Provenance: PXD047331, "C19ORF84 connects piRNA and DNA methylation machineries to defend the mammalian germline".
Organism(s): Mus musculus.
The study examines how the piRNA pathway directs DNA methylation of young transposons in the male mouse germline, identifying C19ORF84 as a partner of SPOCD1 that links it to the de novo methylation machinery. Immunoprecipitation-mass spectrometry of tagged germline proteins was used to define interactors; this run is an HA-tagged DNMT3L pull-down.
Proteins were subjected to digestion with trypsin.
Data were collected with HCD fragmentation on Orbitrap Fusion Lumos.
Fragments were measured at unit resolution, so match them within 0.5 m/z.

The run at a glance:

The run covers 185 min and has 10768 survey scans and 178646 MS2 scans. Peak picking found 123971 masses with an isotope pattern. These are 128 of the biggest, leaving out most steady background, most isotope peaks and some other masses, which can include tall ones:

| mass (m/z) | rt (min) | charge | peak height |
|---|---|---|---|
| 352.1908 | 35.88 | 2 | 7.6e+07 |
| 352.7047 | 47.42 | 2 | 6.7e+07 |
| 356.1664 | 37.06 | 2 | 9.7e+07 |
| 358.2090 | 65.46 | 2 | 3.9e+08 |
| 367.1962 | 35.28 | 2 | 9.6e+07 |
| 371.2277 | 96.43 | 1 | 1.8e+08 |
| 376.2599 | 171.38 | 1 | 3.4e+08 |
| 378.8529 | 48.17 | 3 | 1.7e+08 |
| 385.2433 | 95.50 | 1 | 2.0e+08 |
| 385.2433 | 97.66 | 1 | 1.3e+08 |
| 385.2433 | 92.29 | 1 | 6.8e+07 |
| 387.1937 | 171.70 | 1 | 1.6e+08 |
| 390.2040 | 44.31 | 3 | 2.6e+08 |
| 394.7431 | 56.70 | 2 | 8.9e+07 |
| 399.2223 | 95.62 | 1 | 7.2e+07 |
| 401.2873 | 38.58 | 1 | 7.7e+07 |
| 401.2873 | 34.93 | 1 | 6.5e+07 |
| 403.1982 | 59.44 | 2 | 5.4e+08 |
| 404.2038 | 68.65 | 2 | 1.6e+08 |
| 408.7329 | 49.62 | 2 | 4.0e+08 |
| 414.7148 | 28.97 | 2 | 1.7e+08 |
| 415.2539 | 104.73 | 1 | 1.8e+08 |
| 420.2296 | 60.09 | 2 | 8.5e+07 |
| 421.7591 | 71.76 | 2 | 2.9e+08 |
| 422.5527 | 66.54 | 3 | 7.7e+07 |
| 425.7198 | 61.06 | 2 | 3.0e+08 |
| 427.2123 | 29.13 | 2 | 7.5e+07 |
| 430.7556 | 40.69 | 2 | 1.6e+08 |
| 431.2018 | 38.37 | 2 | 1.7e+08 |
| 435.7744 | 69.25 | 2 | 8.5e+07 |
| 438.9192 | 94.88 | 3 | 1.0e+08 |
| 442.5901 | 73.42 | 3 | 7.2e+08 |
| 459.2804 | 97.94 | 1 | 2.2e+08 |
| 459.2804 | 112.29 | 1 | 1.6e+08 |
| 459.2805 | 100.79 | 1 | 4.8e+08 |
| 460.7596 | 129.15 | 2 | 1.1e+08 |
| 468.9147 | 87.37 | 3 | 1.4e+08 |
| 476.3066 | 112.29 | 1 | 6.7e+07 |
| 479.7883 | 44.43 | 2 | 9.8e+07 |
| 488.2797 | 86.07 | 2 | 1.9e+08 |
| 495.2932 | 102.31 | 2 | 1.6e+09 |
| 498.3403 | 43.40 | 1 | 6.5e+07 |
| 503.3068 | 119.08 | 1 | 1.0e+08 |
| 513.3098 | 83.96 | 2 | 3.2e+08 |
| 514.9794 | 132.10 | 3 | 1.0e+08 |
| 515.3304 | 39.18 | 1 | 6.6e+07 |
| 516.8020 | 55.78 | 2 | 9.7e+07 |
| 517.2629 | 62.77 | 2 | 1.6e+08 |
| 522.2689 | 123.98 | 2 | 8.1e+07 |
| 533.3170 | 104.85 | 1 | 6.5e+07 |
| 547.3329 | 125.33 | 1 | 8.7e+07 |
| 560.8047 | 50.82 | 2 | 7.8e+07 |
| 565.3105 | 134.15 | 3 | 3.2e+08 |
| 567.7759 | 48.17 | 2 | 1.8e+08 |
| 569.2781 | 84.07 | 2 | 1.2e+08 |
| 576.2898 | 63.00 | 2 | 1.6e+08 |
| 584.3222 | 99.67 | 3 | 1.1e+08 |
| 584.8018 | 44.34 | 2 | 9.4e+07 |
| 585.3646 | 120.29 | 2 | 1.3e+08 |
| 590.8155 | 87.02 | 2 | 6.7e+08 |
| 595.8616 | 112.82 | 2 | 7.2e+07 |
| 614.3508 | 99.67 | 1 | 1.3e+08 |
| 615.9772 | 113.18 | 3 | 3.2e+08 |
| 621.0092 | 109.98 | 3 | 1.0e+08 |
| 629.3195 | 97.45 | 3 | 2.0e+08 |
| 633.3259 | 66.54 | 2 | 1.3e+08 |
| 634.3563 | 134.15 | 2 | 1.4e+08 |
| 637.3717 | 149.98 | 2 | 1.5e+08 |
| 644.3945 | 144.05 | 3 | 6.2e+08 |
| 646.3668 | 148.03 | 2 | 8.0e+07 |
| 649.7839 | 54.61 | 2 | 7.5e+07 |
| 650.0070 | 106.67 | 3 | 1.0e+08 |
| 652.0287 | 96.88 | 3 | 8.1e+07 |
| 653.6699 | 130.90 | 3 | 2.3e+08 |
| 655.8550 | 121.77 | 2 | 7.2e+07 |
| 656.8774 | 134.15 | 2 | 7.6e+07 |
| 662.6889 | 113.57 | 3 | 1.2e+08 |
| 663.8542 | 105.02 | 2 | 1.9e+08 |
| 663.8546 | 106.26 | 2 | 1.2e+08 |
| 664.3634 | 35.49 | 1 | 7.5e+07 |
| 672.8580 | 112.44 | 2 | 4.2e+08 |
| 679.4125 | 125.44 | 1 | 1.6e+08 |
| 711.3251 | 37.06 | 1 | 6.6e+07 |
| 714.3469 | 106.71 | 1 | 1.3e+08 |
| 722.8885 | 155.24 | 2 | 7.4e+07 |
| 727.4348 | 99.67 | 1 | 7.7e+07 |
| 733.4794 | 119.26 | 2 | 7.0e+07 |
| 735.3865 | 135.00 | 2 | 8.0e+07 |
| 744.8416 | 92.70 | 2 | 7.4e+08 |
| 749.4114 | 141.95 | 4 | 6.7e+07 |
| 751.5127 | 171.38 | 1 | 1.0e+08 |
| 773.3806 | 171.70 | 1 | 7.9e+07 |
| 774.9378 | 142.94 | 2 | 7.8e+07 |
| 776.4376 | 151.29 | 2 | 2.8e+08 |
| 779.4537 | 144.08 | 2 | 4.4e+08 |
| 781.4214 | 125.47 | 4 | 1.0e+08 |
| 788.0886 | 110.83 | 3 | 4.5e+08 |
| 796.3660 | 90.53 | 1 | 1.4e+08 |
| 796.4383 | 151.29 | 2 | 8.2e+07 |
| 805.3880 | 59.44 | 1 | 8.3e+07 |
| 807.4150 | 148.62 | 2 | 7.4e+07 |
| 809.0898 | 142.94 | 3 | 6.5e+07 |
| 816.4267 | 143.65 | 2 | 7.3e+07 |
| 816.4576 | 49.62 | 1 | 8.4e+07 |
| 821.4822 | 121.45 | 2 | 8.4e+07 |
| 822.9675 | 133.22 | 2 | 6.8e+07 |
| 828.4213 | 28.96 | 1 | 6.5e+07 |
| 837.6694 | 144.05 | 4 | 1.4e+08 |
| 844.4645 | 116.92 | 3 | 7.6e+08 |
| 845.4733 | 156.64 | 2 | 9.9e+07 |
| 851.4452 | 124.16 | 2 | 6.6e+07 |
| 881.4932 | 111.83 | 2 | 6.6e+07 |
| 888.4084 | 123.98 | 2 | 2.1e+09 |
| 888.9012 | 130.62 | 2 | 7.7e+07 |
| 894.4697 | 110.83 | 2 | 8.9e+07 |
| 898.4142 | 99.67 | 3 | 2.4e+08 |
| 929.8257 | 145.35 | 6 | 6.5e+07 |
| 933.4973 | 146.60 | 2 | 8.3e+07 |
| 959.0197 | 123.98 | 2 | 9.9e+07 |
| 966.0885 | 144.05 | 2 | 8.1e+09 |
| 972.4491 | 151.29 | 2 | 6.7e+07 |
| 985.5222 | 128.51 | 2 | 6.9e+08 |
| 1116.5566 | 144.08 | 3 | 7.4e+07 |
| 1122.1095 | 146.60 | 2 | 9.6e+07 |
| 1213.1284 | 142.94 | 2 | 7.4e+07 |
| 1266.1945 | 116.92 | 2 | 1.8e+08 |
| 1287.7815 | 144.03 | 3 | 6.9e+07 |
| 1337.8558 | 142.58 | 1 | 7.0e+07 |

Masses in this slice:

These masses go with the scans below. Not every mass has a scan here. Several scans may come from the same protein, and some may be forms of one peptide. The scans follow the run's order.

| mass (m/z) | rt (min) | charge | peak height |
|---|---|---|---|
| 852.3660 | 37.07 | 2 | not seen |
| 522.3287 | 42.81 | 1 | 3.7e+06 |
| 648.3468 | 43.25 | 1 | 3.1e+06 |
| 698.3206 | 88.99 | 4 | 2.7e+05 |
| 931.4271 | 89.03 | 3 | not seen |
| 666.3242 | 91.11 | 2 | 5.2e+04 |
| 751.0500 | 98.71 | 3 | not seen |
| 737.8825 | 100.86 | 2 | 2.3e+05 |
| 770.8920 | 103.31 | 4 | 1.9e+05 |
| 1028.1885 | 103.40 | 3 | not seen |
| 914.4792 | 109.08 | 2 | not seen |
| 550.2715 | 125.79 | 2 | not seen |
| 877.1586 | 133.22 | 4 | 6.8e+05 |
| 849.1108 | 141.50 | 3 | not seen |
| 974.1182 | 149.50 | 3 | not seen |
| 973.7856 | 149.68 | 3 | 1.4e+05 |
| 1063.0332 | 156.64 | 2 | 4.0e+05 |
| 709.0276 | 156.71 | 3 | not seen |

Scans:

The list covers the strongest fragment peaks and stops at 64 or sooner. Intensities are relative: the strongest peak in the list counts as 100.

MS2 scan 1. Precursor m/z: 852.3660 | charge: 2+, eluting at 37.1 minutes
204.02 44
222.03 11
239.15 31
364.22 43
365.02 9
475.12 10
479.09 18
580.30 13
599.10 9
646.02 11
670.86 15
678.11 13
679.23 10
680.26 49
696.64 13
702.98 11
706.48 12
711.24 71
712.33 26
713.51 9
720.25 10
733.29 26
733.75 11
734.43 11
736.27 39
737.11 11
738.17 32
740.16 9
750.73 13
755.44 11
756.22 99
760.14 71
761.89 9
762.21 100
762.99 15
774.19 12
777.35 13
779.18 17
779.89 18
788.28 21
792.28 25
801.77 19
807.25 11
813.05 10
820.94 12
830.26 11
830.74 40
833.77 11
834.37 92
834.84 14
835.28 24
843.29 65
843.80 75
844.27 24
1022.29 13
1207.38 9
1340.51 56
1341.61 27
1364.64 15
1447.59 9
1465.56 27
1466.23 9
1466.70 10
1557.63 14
Annotated peaks: 204.02 -> y2, 364.22 -> y3, 479.09 -> y4, 580.30 -> y5, 740.16 -> y6, 1022.29 -> y9, 1364.64 -> y12, 1465.56 -> y13, 733.29 -> y13++, 801.77 -> y14++, 239.15 -> b2, 1340.51 -> b12, 670.86 -> b12++, 1557.63 -> b14, 1447.59 -> y13-H2O, 1207.38 -> b11-H2O, 779.18 -> b7 or b14++, 843.80 -> p-H2O++, 1341.61 -> b12 isotope
Interpretation: THTGERPNAC(cam)TDC(cam)GK - 99%

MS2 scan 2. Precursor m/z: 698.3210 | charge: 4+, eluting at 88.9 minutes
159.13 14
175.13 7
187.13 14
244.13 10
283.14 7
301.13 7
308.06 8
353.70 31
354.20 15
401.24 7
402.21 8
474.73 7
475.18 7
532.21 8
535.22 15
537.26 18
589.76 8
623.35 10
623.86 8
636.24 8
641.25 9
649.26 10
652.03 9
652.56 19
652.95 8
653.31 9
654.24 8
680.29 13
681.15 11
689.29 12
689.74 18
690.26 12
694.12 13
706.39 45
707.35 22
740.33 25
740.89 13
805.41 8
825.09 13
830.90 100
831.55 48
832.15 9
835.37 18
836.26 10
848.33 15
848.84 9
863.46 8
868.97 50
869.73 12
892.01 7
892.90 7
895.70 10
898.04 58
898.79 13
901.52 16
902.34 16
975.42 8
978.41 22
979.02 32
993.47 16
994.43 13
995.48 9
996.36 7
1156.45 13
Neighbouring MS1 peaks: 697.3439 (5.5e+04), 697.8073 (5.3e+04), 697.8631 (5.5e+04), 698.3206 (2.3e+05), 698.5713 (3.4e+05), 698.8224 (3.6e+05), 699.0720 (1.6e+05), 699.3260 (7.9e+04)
Annotated peaks: 175.13 -> y1, 401.24 -> y3, 706.39 -> y6, 353.70 -> y6++, 474.73 -> y8++, 532.21 -> y9++, 589.76 -> y10++, 740.33 -> y13++, 537.26 -> y14+++, 848.33 -> y15++, 830.90 -> y22+++, 868.97 -> y23+++, 898.04 -> y24+++, 187.13 -> b2, 301.13 -> b3, 689.29 -> y6-NH3, 283.14 -> b3-H2O, 159.13 -> a2, 835.37 -> y7 or b8, 978.41 -> b18++ or y17++, 694.12 -> p-H2O++++, 707.35 -> y6 isotope
Interpretation: VSNPDNHAPYSEGDEDDLEPHAIIR - 99%

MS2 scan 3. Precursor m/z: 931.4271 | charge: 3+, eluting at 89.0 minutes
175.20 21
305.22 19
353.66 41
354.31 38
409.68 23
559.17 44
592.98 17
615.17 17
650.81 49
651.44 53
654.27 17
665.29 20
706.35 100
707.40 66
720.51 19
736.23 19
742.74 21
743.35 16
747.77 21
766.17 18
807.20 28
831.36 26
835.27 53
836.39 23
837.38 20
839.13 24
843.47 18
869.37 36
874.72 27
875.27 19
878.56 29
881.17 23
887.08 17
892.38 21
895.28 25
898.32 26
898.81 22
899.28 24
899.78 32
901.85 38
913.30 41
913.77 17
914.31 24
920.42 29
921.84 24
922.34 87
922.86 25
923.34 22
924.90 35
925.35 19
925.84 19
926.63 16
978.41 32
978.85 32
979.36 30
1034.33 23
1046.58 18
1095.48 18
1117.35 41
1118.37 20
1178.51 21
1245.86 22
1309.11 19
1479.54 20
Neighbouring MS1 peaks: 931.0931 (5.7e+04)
Annotated peaks: 175.20 -> y1, 706.35 -> y6, 353.66 -> y6++, 1178.51 -> y10, 654.27 -> y11++, 1479.54 -> y13, 1245.86 -> y22++, 1095.48 -> b10, 742.74 -> b14++, 922.34 -> b17++, 1046.58 -> y9-NH3, 736.23 -> a7, 807.20 -> b15++ or a8, 835.27 -> y7 or b8, 978.41 -> y17++ or b18++, 924.90 -> p-H2O+++
Interpretation: VSNPDNHAPYSEGDEDDLEPHAIIR selected as M+2 - 70%; VSNPDN(deam)HAPYSEGDEDDLEPHAIIR selected as M+1 - 10%; VSN(deam)PDNHAPYSEGDEDDLEPHAIIR selected as M+1 - 10%
Deamidation and a 13C precursor both add about 1 Da.

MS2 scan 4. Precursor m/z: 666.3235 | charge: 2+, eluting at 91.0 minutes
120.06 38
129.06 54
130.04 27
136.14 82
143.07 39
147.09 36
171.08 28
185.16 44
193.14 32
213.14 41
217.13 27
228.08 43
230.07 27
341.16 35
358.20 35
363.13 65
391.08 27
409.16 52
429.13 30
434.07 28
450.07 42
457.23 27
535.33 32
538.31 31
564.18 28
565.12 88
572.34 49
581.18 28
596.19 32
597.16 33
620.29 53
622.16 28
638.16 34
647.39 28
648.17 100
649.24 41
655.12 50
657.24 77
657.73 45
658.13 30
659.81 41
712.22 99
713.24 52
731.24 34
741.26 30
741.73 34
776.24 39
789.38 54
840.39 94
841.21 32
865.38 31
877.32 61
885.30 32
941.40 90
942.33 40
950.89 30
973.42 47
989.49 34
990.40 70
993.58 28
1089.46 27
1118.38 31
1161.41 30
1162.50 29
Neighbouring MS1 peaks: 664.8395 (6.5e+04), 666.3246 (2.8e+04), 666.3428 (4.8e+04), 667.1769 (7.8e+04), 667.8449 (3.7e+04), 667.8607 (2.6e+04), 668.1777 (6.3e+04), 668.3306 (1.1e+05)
Annotated peaks: 409.16 -> y3, 565.12 -> y5, 712.22 -> y6, 840.39 -> y7, 941.40 -> y8, 1161.41 -> y10, 581.18 -> y10++, 171.08 -> b2, 228.08 -> b3, 391.08 -> b4, 620.29 -> b6, 143.07 -> a2, 657.24 -> p-H2O++, 120.06 -> immonium F, 136.14 -> immonium Y, 713.24 -> y6 isotope, 841.21 -> y7 isotope, 942.33 -> y8 isotope
Interpretation: GLGYTQFGVSM(ox)R - 99%

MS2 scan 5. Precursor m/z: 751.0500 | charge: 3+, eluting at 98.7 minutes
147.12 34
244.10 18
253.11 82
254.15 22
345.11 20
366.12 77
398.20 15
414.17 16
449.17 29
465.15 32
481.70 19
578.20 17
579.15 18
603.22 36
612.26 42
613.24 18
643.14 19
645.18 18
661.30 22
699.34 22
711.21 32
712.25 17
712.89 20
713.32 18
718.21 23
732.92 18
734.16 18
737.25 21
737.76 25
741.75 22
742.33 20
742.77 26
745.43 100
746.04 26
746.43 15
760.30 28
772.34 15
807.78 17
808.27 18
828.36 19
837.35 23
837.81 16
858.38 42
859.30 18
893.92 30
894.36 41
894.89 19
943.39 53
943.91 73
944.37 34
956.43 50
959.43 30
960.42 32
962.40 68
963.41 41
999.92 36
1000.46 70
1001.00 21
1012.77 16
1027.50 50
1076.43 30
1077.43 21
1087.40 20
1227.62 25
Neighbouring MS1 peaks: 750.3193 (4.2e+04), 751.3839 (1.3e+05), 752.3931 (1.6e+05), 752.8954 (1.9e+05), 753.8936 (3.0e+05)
Annotated peaks: 147.12 -> y1, 603.22 -> y5, 718.21 -> y6, 962.40 -> y8, 481.70 -> y8++, 1076.43 -> y9, 737.76 -> y13++, 837.35 -> y15++, 894.36 -> y16++, 943.91 -> y17++, 1000.46 -> y18++, 712.89 -> y19+++, 253.11 -> b2, 366.12 -> b3, 465.15 -> b4, 578.20 -> b5, 645.18 -> b12++, 828.36 -> y15-H2O++, 661.30 -> b6-H2O, 760.30 -> b7-H2O, 963.41 -> y8 isotope, 1077.43 -> y9 isotope
Interpretation: DHIVLTVGPDKNPFDEAQQK - 99%

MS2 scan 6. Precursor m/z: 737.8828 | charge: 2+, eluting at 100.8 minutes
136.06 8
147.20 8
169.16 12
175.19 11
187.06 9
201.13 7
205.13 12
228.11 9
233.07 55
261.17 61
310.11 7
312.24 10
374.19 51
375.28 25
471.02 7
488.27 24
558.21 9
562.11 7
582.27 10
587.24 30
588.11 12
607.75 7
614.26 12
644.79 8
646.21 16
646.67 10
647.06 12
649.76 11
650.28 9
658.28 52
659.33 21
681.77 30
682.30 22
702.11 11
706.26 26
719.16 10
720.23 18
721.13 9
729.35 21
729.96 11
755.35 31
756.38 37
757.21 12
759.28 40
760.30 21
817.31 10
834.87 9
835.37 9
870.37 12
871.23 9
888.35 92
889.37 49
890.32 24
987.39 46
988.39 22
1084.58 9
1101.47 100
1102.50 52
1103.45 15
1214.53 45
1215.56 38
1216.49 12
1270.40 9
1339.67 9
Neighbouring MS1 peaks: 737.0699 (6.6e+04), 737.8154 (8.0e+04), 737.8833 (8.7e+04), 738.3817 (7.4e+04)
Annotated peaks: 175.19 -> y1, 658.28 -> y6, 759.28 -> y7, 888.35 -> y8, 987.39 -> y9, 1101.47 -> y10, 1214.53 -> y11, 607.75 -> y11++, 261.17 -> b2, 374.19 -> b3, 488.27 -> b4, 587.24 -> b5, 817.31 -> b7, 870.37 -> y8-H2O, 471.02 -> b4-NH3, 233.07 -> a2, 588.11 -> b5 isotope, 659.33 -> y6 isotope, 760.30 -> y7 isotope, 889.37 -> y8 isotope, 988.39 -> y9 isotope, 1102.50 -> y10 isotope, 1215.56 -> y11 isotope
Interpretation: M(ox)LLNVETPADVTR - 99%

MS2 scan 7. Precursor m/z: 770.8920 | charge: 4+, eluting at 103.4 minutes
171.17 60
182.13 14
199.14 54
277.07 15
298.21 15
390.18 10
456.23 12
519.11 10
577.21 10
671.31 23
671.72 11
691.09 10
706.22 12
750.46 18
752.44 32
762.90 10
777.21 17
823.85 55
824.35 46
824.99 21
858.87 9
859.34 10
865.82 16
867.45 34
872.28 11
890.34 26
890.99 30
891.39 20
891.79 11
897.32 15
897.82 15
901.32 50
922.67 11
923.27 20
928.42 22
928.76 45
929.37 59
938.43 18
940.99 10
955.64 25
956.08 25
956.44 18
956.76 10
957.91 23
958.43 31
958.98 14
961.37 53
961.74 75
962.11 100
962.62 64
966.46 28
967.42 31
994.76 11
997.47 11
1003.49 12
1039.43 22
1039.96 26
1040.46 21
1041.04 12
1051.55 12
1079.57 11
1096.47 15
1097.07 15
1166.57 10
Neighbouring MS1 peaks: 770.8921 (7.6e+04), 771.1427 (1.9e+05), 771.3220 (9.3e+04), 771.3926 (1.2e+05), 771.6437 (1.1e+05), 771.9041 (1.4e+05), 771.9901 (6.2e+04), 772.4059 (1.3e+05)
Annotated peaks: 182.13 -> y1, 706.22 -> y6, 777.21 -> y7, 890.34 -> y8, 1003.49 -> y9, 1166.57 -> y10, 929.37 -> y17++, 890.99 -> y24+++, 961.74 -> y26+++, 994.76 -> y27+++, 199.14 -> b2, 298.21 -> b3, 901.32 -> b17++, 958.43 -> b18++, 1039.96 -> b19++, 1096.47 -> b20++, 938.43 -> b26+++, 967.42 -> b27+++, 171.17 -> a2
Interpretation: VVVLESRPTENPAAHSNLYILAGHENSY - 90%

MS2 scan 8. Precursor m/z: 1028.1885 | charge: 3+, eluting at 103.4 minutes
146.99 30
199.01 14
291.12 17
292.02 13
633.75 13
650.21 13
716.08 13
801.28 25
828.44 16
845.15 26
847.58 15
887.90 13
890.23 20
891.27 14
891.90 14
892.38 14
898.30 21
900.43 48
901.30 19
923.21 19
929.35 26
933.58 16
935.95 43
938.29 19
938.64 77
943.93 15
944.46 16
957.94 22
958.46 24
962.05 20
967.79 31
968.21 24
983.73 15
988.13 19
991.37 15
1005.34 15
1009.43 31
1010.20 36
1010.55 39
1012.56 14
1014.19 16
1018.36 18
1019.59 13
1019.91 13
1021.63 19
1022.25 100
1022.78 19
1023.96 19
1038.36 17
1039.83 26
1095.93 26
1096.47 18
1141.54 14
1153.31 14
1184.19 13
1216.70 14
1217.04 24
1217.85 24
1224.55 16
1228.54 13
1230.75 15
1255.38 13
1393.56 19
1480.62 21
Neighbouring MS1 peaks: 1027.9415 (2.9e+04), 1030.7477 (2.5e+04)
Annotated peaks: 890.23 -> y8, 1393.56 -> y12, 1480.62 -> y13, 845.15 -> y15++, 929.35 -> y17++, 199.01 -> b2, 1224.55 -> b11, 958.46 -> b18++, 1039.83 -> b19++, 1095.93 -> b20++, 1217.04 -> b23++, 900.43 -> b25+++, 938.64 -> b26+++, 1021.63 -> p-H2O+++, 891.27 -> y8 isotope
Interpretation: VVVLESRPTENPAAHSNLYILAGHENSY selected as M+2 - 55%; something else - 45%

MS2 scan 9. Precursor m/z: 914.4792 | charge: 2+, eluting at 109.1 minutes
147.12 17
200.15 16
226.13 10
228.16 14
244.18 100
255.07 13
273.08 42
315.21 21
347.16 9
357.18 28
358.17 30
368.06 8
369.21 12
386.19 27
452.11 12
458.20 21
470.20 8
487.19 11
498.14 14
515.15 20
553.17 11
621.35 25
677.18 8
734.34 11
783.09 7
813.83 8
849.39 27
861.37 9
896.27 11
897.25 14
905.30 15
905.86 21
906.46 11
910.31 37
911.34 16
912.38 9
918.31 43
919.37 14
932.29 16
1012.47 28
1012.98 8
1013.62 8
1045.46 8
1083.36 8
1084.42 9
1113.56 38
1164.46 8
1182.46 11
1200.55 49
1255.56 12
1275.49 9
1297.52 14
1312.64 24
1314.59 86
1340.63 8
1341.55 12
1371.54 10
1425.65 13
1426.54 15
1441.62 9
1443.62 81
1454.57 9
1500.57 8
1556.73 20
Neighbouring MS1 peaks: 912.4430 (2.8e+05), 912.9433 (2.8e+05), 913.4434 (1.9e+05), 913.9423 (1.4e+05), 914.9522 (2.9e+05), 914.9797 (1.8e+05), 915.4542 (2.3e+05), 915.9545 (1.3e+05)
Annotated peaks: 147.12 -> y1, 315.21 -> y3, 1340.63 -> y13, 1500.57 -> y14, 200.15 -> y2-H2O, 470.20 -> b4-H2O, 1012.47 -> b9-H2O, 905.30 -> p-H2O++
Interpretation: LITC(cam)SLDLNSEAPVPAK - 70%; WQAELHM(ox)KRLWGEK - 5%; something else - 25%
Another sequence also explains some of the peaks.

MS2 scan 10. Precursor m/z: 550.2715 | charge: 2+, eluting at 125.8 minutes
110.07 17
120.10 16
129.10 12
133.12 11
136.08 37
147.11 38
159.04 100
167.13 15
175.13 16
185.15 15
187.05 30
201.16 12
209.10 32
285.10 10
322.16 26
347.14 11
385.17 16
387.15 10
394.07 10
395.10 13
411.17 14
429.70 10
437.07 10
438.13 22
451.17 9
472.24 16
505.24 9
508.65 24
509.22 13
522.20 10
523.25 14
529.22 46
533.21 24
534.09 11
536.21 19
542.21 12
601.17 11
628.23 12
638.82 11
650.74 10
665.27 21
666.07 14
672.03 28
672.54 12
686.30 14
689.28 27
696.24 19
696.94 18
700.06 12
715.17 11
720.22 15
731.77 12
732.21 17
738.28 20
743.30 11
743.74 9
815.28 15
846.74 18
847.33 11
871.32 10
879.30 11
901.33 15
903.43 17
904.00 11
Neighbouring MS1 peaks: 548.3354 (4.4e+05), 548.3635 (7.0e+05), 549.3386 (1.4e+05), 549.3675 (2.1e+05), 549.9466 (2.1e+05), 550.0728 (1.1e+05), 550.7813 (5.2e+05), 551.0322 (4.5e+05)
Annotated peaks: 175.13 -> y1, 385.17 -> y3, 472.24 -> y4, 529.22 -> y5, 689.28 -> y6, 438.13 -> y7++, 411.17 -> b3, 628.23 -> b5, 715.17 -> b6, 394.07 -> b3-NH3, 159.04 -> immonium W
Interpretation: (pyro)-QIWC(cam)GSPIR - 99%

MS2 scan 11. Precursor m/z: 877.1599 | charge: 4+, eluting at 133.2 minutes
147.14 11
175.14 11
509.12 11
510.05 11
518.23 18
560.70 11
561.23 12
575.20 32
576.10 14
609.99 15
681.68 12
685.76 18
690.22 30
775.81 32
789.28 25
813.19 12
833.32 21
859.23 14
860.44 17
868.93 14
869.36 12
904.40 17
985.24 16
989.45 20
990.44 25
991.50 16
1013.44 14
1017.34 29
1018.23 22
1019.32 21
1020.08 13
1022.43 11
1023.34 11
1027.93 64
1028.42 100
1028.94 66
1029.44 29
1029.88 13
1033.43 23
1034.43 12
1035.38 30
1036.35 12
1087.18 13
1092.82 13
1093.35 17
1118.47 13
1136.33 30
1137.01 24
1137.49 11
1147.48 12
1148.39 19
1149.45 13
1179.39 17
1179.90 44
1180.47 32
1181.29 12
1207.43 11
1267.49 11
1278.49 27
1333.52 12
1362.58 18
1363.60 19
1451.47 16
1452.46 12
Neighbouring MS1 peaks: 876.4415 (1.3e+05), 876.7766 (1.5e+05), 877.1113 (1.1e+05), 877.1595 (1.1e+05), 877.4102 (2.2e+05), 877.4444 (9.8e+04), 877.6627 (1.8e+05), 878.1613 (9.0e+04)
Annotated peaks: 175.14 -> y1, 518.23 -> y5, 575.20 -> y6, 690.22 -> y7, 789.28 -> y8, 1033.43 -> y10, 1147.48 -> y11, 1333.52 -> y12, 1028.42 -> y18++, 685.76 -> y18+++, 1136.33 -> y20++, 1179.39 -> y21++, 1035.38 -> b9, 1148.39 -> b10, 1451.47 -> b13, 1087.18 -> b19++, 1180.47 -> b20++, 813.19 -> b7-H2O, 1017.34 -> b9-H2O, 1207.43 -> a11, 576.10 -> y6 isotope, 1018.23 -> b9-H2O isotope, 1034.43 -> y10 isotope, 1036.35 -> b9 isotope, 1149.45 -> b10 isotope, 1452.46 -> b13 isotope
Interpretation: ETEARDEM(ox)GLSSEPNFILHWNPFVDGANTGR - 99%

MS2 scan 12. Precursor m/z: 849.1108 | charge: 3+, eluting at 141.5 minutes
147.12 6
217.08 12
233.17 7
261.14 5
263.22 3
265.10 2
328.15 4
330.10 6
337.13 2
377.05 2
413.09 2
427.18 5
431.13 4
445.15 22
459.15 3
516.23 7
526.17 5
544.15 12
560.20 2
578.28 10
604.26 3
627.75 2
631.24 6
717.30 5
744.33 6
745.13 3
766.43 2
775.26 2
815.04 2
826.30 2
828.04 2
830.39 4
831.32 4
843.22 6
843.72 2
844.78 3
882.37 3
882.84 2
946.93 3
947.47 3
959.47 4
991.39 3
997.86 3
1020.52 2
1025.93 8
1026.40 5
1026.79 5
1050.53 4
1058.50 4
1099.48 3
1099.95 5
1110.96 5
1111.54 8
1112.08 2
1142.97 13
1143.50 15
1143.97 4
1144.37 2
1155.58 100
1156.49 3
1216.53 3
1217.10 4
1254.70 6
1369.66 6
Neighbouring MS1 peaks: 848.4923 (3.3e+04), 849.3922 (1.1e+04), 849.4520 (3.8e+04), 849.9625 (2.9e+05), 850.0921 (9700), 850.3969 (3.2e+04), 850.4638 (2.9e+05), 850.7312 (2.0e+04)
Annotated peaks: 459.15 -> y4, 560.20 -> y5, 631.24 -> y6, 744.33 -> y7, 1020.52 -> y9, 775.26 -> y13++, 882.37 -> y15++, 946.93 -> y16++, 1025.93 -> y18++, 1099.48 -> y19++, 1143.50 -> y20++, 1216.53 -> y21++, 261.14 -> b2, 844.78 -> b14++, 330.10 -> b3-H2O, 233.17 -> a2
Interpretation: IFSM(ox)GTELTRPFEYLLATGNLR - 99%

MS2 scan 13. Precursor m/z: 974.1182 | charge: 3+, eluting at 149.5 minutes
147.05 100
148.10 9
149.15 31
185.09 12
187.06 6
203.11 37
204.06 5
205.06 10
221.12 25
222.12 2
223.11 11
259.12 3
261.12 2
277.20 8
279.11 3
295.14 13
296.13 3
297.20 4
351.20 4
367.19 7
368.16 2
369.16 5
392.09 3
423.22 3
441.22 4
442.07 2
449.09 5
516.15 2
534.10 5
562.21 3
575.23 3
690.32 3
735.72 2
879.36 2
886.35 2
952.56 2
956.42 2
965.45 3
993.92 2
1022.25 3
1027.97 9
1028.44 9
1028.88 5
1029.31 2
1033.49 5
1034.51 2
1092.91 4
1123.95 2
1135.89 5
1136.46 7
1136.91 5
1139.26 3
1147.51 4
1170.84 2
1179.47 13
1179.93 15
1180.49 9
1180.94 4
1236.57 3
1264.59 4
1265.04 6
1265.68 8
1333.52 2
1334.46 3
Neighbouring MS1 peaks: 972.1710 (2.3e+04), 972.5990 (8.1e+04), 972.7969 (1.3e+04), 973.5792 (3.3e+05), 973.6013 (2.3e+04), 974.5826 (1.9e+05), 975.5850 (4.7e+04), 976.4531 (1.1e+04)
Annotated peaks: 575.23 -> y6, 690.32 -> y7, 1033.49 -> y10, 1147.51 -> y11, 1333.52 -> y12, 1027.97 -> y18++, 1179.93 -> y21++, 1264.59 -> y23++, 392.09 -> b3, 449.09 -> b4, 562.21 -> b5, 1034.51 -> y10 isotope
Interpretation: DEM(ox)GLSSEPNFILHWNPFVDGANTGR selected as M+1 - 90%

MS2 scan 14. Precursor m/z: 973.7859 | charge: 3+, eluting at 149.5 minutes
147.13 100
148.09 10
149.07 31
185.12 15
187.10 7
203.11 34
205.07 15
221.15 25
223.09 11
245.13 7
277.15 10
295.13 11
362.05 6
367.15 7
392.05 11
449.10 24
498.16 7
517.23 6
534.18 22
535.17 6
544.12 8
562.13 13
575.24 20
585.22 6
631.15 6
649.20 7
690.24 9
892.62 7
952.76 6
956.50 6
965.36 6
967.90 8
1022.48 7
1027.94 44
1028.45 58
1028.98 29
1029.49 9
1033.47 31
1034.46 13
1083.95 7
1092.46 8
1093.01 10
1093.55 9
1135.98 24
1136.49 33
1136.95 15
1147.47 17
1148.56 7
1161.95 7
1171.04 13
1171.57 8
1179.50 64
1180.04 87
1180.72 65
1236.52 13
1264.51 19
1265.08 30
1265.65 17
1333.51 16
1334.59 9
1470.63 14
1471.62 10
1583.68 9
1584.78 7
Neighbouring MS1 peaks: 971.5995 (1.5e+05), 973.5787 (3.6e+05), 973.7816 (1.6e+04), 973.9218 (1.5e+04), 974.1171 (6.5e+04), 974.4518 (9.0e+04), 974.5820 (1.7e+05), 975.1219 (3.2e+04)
Against scan 11, this peptide measures about 586.27 Da lighter. Recurring here: scan 11's y6, y7, y10, y11, y12, y18++ and y20++. Moved by the same mass: scan 11's b9 to 449.10 (b4 here), b10 to 562.13 (b5 here).
Annotated peaks: 575.24 -> y6, 690.24 -> y7, 1033.47 -> y10, 517.23 -> y10++, 1147.47 -> y11, 1333.51 -> y12, 1470.63 -> y13, 1583.68 -> y14, 1028.45 -> y18++, 1093.01 -> y19++, 1136.49 -> y20++, 1180.04 -> y21++, 1236.52 -> y22++, 1265.08 -> y23++, 892.62 -> y24+++, 245.13 -> b2, 392.05 -> b3, 449.10 -> b4, 562.13 -> b5, 649.20 -> b6, 544.12 -> b5-H2O, 631.15 -> b6-H2O, 534.18 -> a5, 1171.04 -> y21-NH3++ or y21-H2O++, 967.90 -> p-H2O+++, 1034.46 -> y10 isotope, 1148.56 -> y11 isotope, 1334.59 -> y12 isotope, 1471.62 -> y13 isotope, 1584.78 -> y14 isotope
Interpretation: DEM(ox)GLSSEPNFILHWNPFVDGANTGR - 99%

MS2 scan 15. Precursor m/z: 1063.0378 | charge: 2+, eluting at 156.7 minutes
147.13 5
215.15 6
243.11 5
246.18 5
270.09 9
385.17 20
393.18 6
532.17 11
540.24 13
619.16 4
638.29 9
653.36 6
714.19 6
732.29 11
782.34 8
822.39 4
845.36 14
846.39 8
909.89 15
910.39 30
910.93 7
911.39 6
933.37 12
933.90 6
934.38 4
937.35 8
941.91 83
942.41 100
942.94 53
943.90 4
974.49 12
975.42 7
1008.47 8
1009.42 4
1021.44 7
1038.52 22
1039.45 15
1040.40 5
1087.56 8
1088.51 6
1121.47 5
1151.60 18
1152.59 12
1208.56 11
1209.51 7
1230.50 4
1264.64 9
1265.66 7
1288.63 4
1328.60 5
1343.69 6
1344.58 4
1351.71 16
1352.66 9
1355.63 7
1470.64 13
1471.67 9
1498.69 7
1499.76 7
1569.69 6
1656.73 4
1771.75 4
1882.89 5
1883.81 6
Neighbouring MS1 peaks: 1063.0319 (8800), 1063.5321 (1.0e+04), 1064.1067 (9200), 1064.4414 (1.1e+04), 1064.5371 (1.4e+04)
Annotated peaks: 147.13 -> y1, 246.18 -> y2, 393.18 -> y3, 540.24 -> y4, 653.36 -> y5, 782.34 -> y6, 910.39 -> y7, 1038.52 -> y8, 1151.60 -> y9, 1264.64 -> y10, 1351.71 -> y11, 1498.69 -> y12, 1882.89 -> y16, 942.41 -> y16++, 243.11 -> b2, 974.49 -> b9, 1087.56 -> b10, 1343.69 -> b12, 1021.44 -> y8-NH3, 215.15 -> a2, 975.42 -> b9 isotope, 1039.45 -> y8 isotope, 1088.51 -> b10 isotope, 1152.59 -> y9 isotope, 1265.66 -> y10 isotope, 1344.58 -> b12 isotope, 1352.66 -> y11 isotope, 1499.76 -> y12 isotope, 1883.81 -> y16 isotope
Interpretation: LEPGDDFSLIQQEIFM(ox)VK - 90%

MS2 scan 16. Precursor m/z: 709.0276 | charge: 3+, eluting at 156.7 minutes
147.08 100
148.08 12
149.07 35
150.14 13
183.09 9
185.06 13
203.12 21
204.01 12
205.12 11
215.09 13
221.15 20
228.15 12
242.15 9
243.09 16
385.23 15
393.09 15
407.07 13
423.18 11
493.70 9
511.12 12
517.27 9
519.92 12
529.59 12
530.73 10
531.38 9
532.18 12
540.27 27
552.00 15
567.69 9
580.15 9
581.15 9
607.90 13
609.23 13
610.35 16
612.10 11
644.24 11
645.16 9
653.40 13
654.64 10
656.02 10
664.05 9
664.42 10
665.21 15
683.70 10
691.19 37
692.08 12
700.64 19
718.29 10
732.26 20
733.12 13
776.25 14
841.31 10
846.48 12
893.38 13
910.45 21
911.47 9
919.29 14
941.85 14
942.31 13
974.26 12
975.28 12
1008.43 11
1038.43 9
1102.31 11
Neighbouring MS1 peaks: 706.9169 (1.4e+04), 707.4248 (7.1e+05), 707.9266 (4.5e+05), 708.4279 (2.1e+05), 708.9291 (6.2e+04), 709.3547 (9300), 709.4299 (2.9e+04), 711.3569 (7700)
Same neutral mass as scan 15, in a different charge state and at about the same time. Shared peaks include that scan's b2, y1, y3, y4, y5, y7 and y8.
Annotated peaks: 147.08 -> y1, 393.09 -> y3, 540.27 -> y4, 653.40 -> y5, 910.45 -> y7, 1038.43 -> y8, 519.92 -> y8++, 941.85 -> y16++, 243.09 -> b2, 228.15 -> y2-H2O, 609.23 -> b6-H2O, 215.09 -> a2, 893.38 -> y15++ or y7-NH3, 911.47 -> y7 isotope
Interpretation: LEPGDDFSLIQQEIFM(ox)VK - 90%

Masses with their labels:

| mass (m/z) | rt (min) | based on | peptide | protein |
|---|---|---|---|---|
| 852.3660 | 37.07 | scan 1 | THTGERPNAC(cam)TDC(cam)GK | Znf787 |
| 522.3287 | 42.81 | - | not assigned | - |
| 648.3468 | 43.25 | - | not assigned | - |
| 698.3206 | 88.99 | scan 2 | VSNPDNHAPYSEGDEDDLEPHAIIR | Map4k5 |
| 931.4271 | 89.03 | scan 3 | VSNPDNHAPYSEGDEDDLEPHAIIR selected as M+2 (uncertain) | Map4k5 |
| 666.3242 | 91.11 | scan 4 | GLGYTQFGVSM(ox)R | Polr1b |
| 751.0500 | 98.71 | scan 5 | DHIVLTVGPDKNPFDEAQQK | Riox2 |
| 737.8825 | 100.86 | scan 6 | M(ox)LLNVETPADVTR | Riox2 |
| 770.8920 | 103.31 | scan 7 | VVVLESRPTENPAAHSNLYILAGHENSY | Map4k5 |
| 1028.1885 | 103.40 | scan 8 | VVVLESRPTENPAAHSNLYILAGHENSY selected as M+2 (uncertain) | Map4k5, if the peptide is right |
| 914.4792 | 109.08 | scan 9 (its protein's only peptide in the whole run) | LITC(cam)SLDLNSEAPVPAK (uncertain) | Faap100, if the peptide is right (rests on one peptide) |
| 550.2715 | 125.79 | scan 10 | (pyro)-QIWC(cam)GSPIR | Riox2 |
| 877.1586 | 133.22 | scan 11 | ETEARDEM(ox)GLSSEPNFILHWNPFVDGANTGR | Map4k5 |
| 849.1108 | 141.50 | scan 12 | IFSM(ox)GTELTRPFEYLLATGNLR | Polr1b |
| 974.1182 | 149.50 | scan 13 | DEM(ox)GLSSEPNFILHWNPFVDGANTGR selected as M+1 | Map4k5 |
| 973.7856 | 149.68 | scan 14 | DEM(ox)GLSSEPNFILHWNPFVDGANTGR | Map4k5 |
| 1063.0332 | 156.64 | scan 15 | LEPGDDFSLIQQEIFM(ox)VK | Map4k5 |
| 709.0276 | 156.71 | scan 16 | LEPGDDFSLIQQEIFM(ox)VK | Map4k5 |

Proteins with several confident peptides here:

- Scans 2, 3, 7, 11, 13, 14, 15 and 16: 5 peptides of Mitogen-activated protein kinase kinase kinase kinase 5 (Map4k5, Q8BPM2). These scans cover residues 53-70, 294-318, 351-381 and 820-847 of its 847 residues. Scan 8 may belong here too.
- Scans 4 and 12: 2 peptides of DNA-directed RNA polymerase I subunit RPA2 (Polr1b, P70700). These scans cover residues 202-213 and 419-440 of its 1135 residues.
- Scans 5, 6 and 10: 3 peptides of Ribosomal oxygenase 2 (Riox2, Q8CD15). These scans cover residues 294-306, 370-389 and 429-437 of its 465 residues.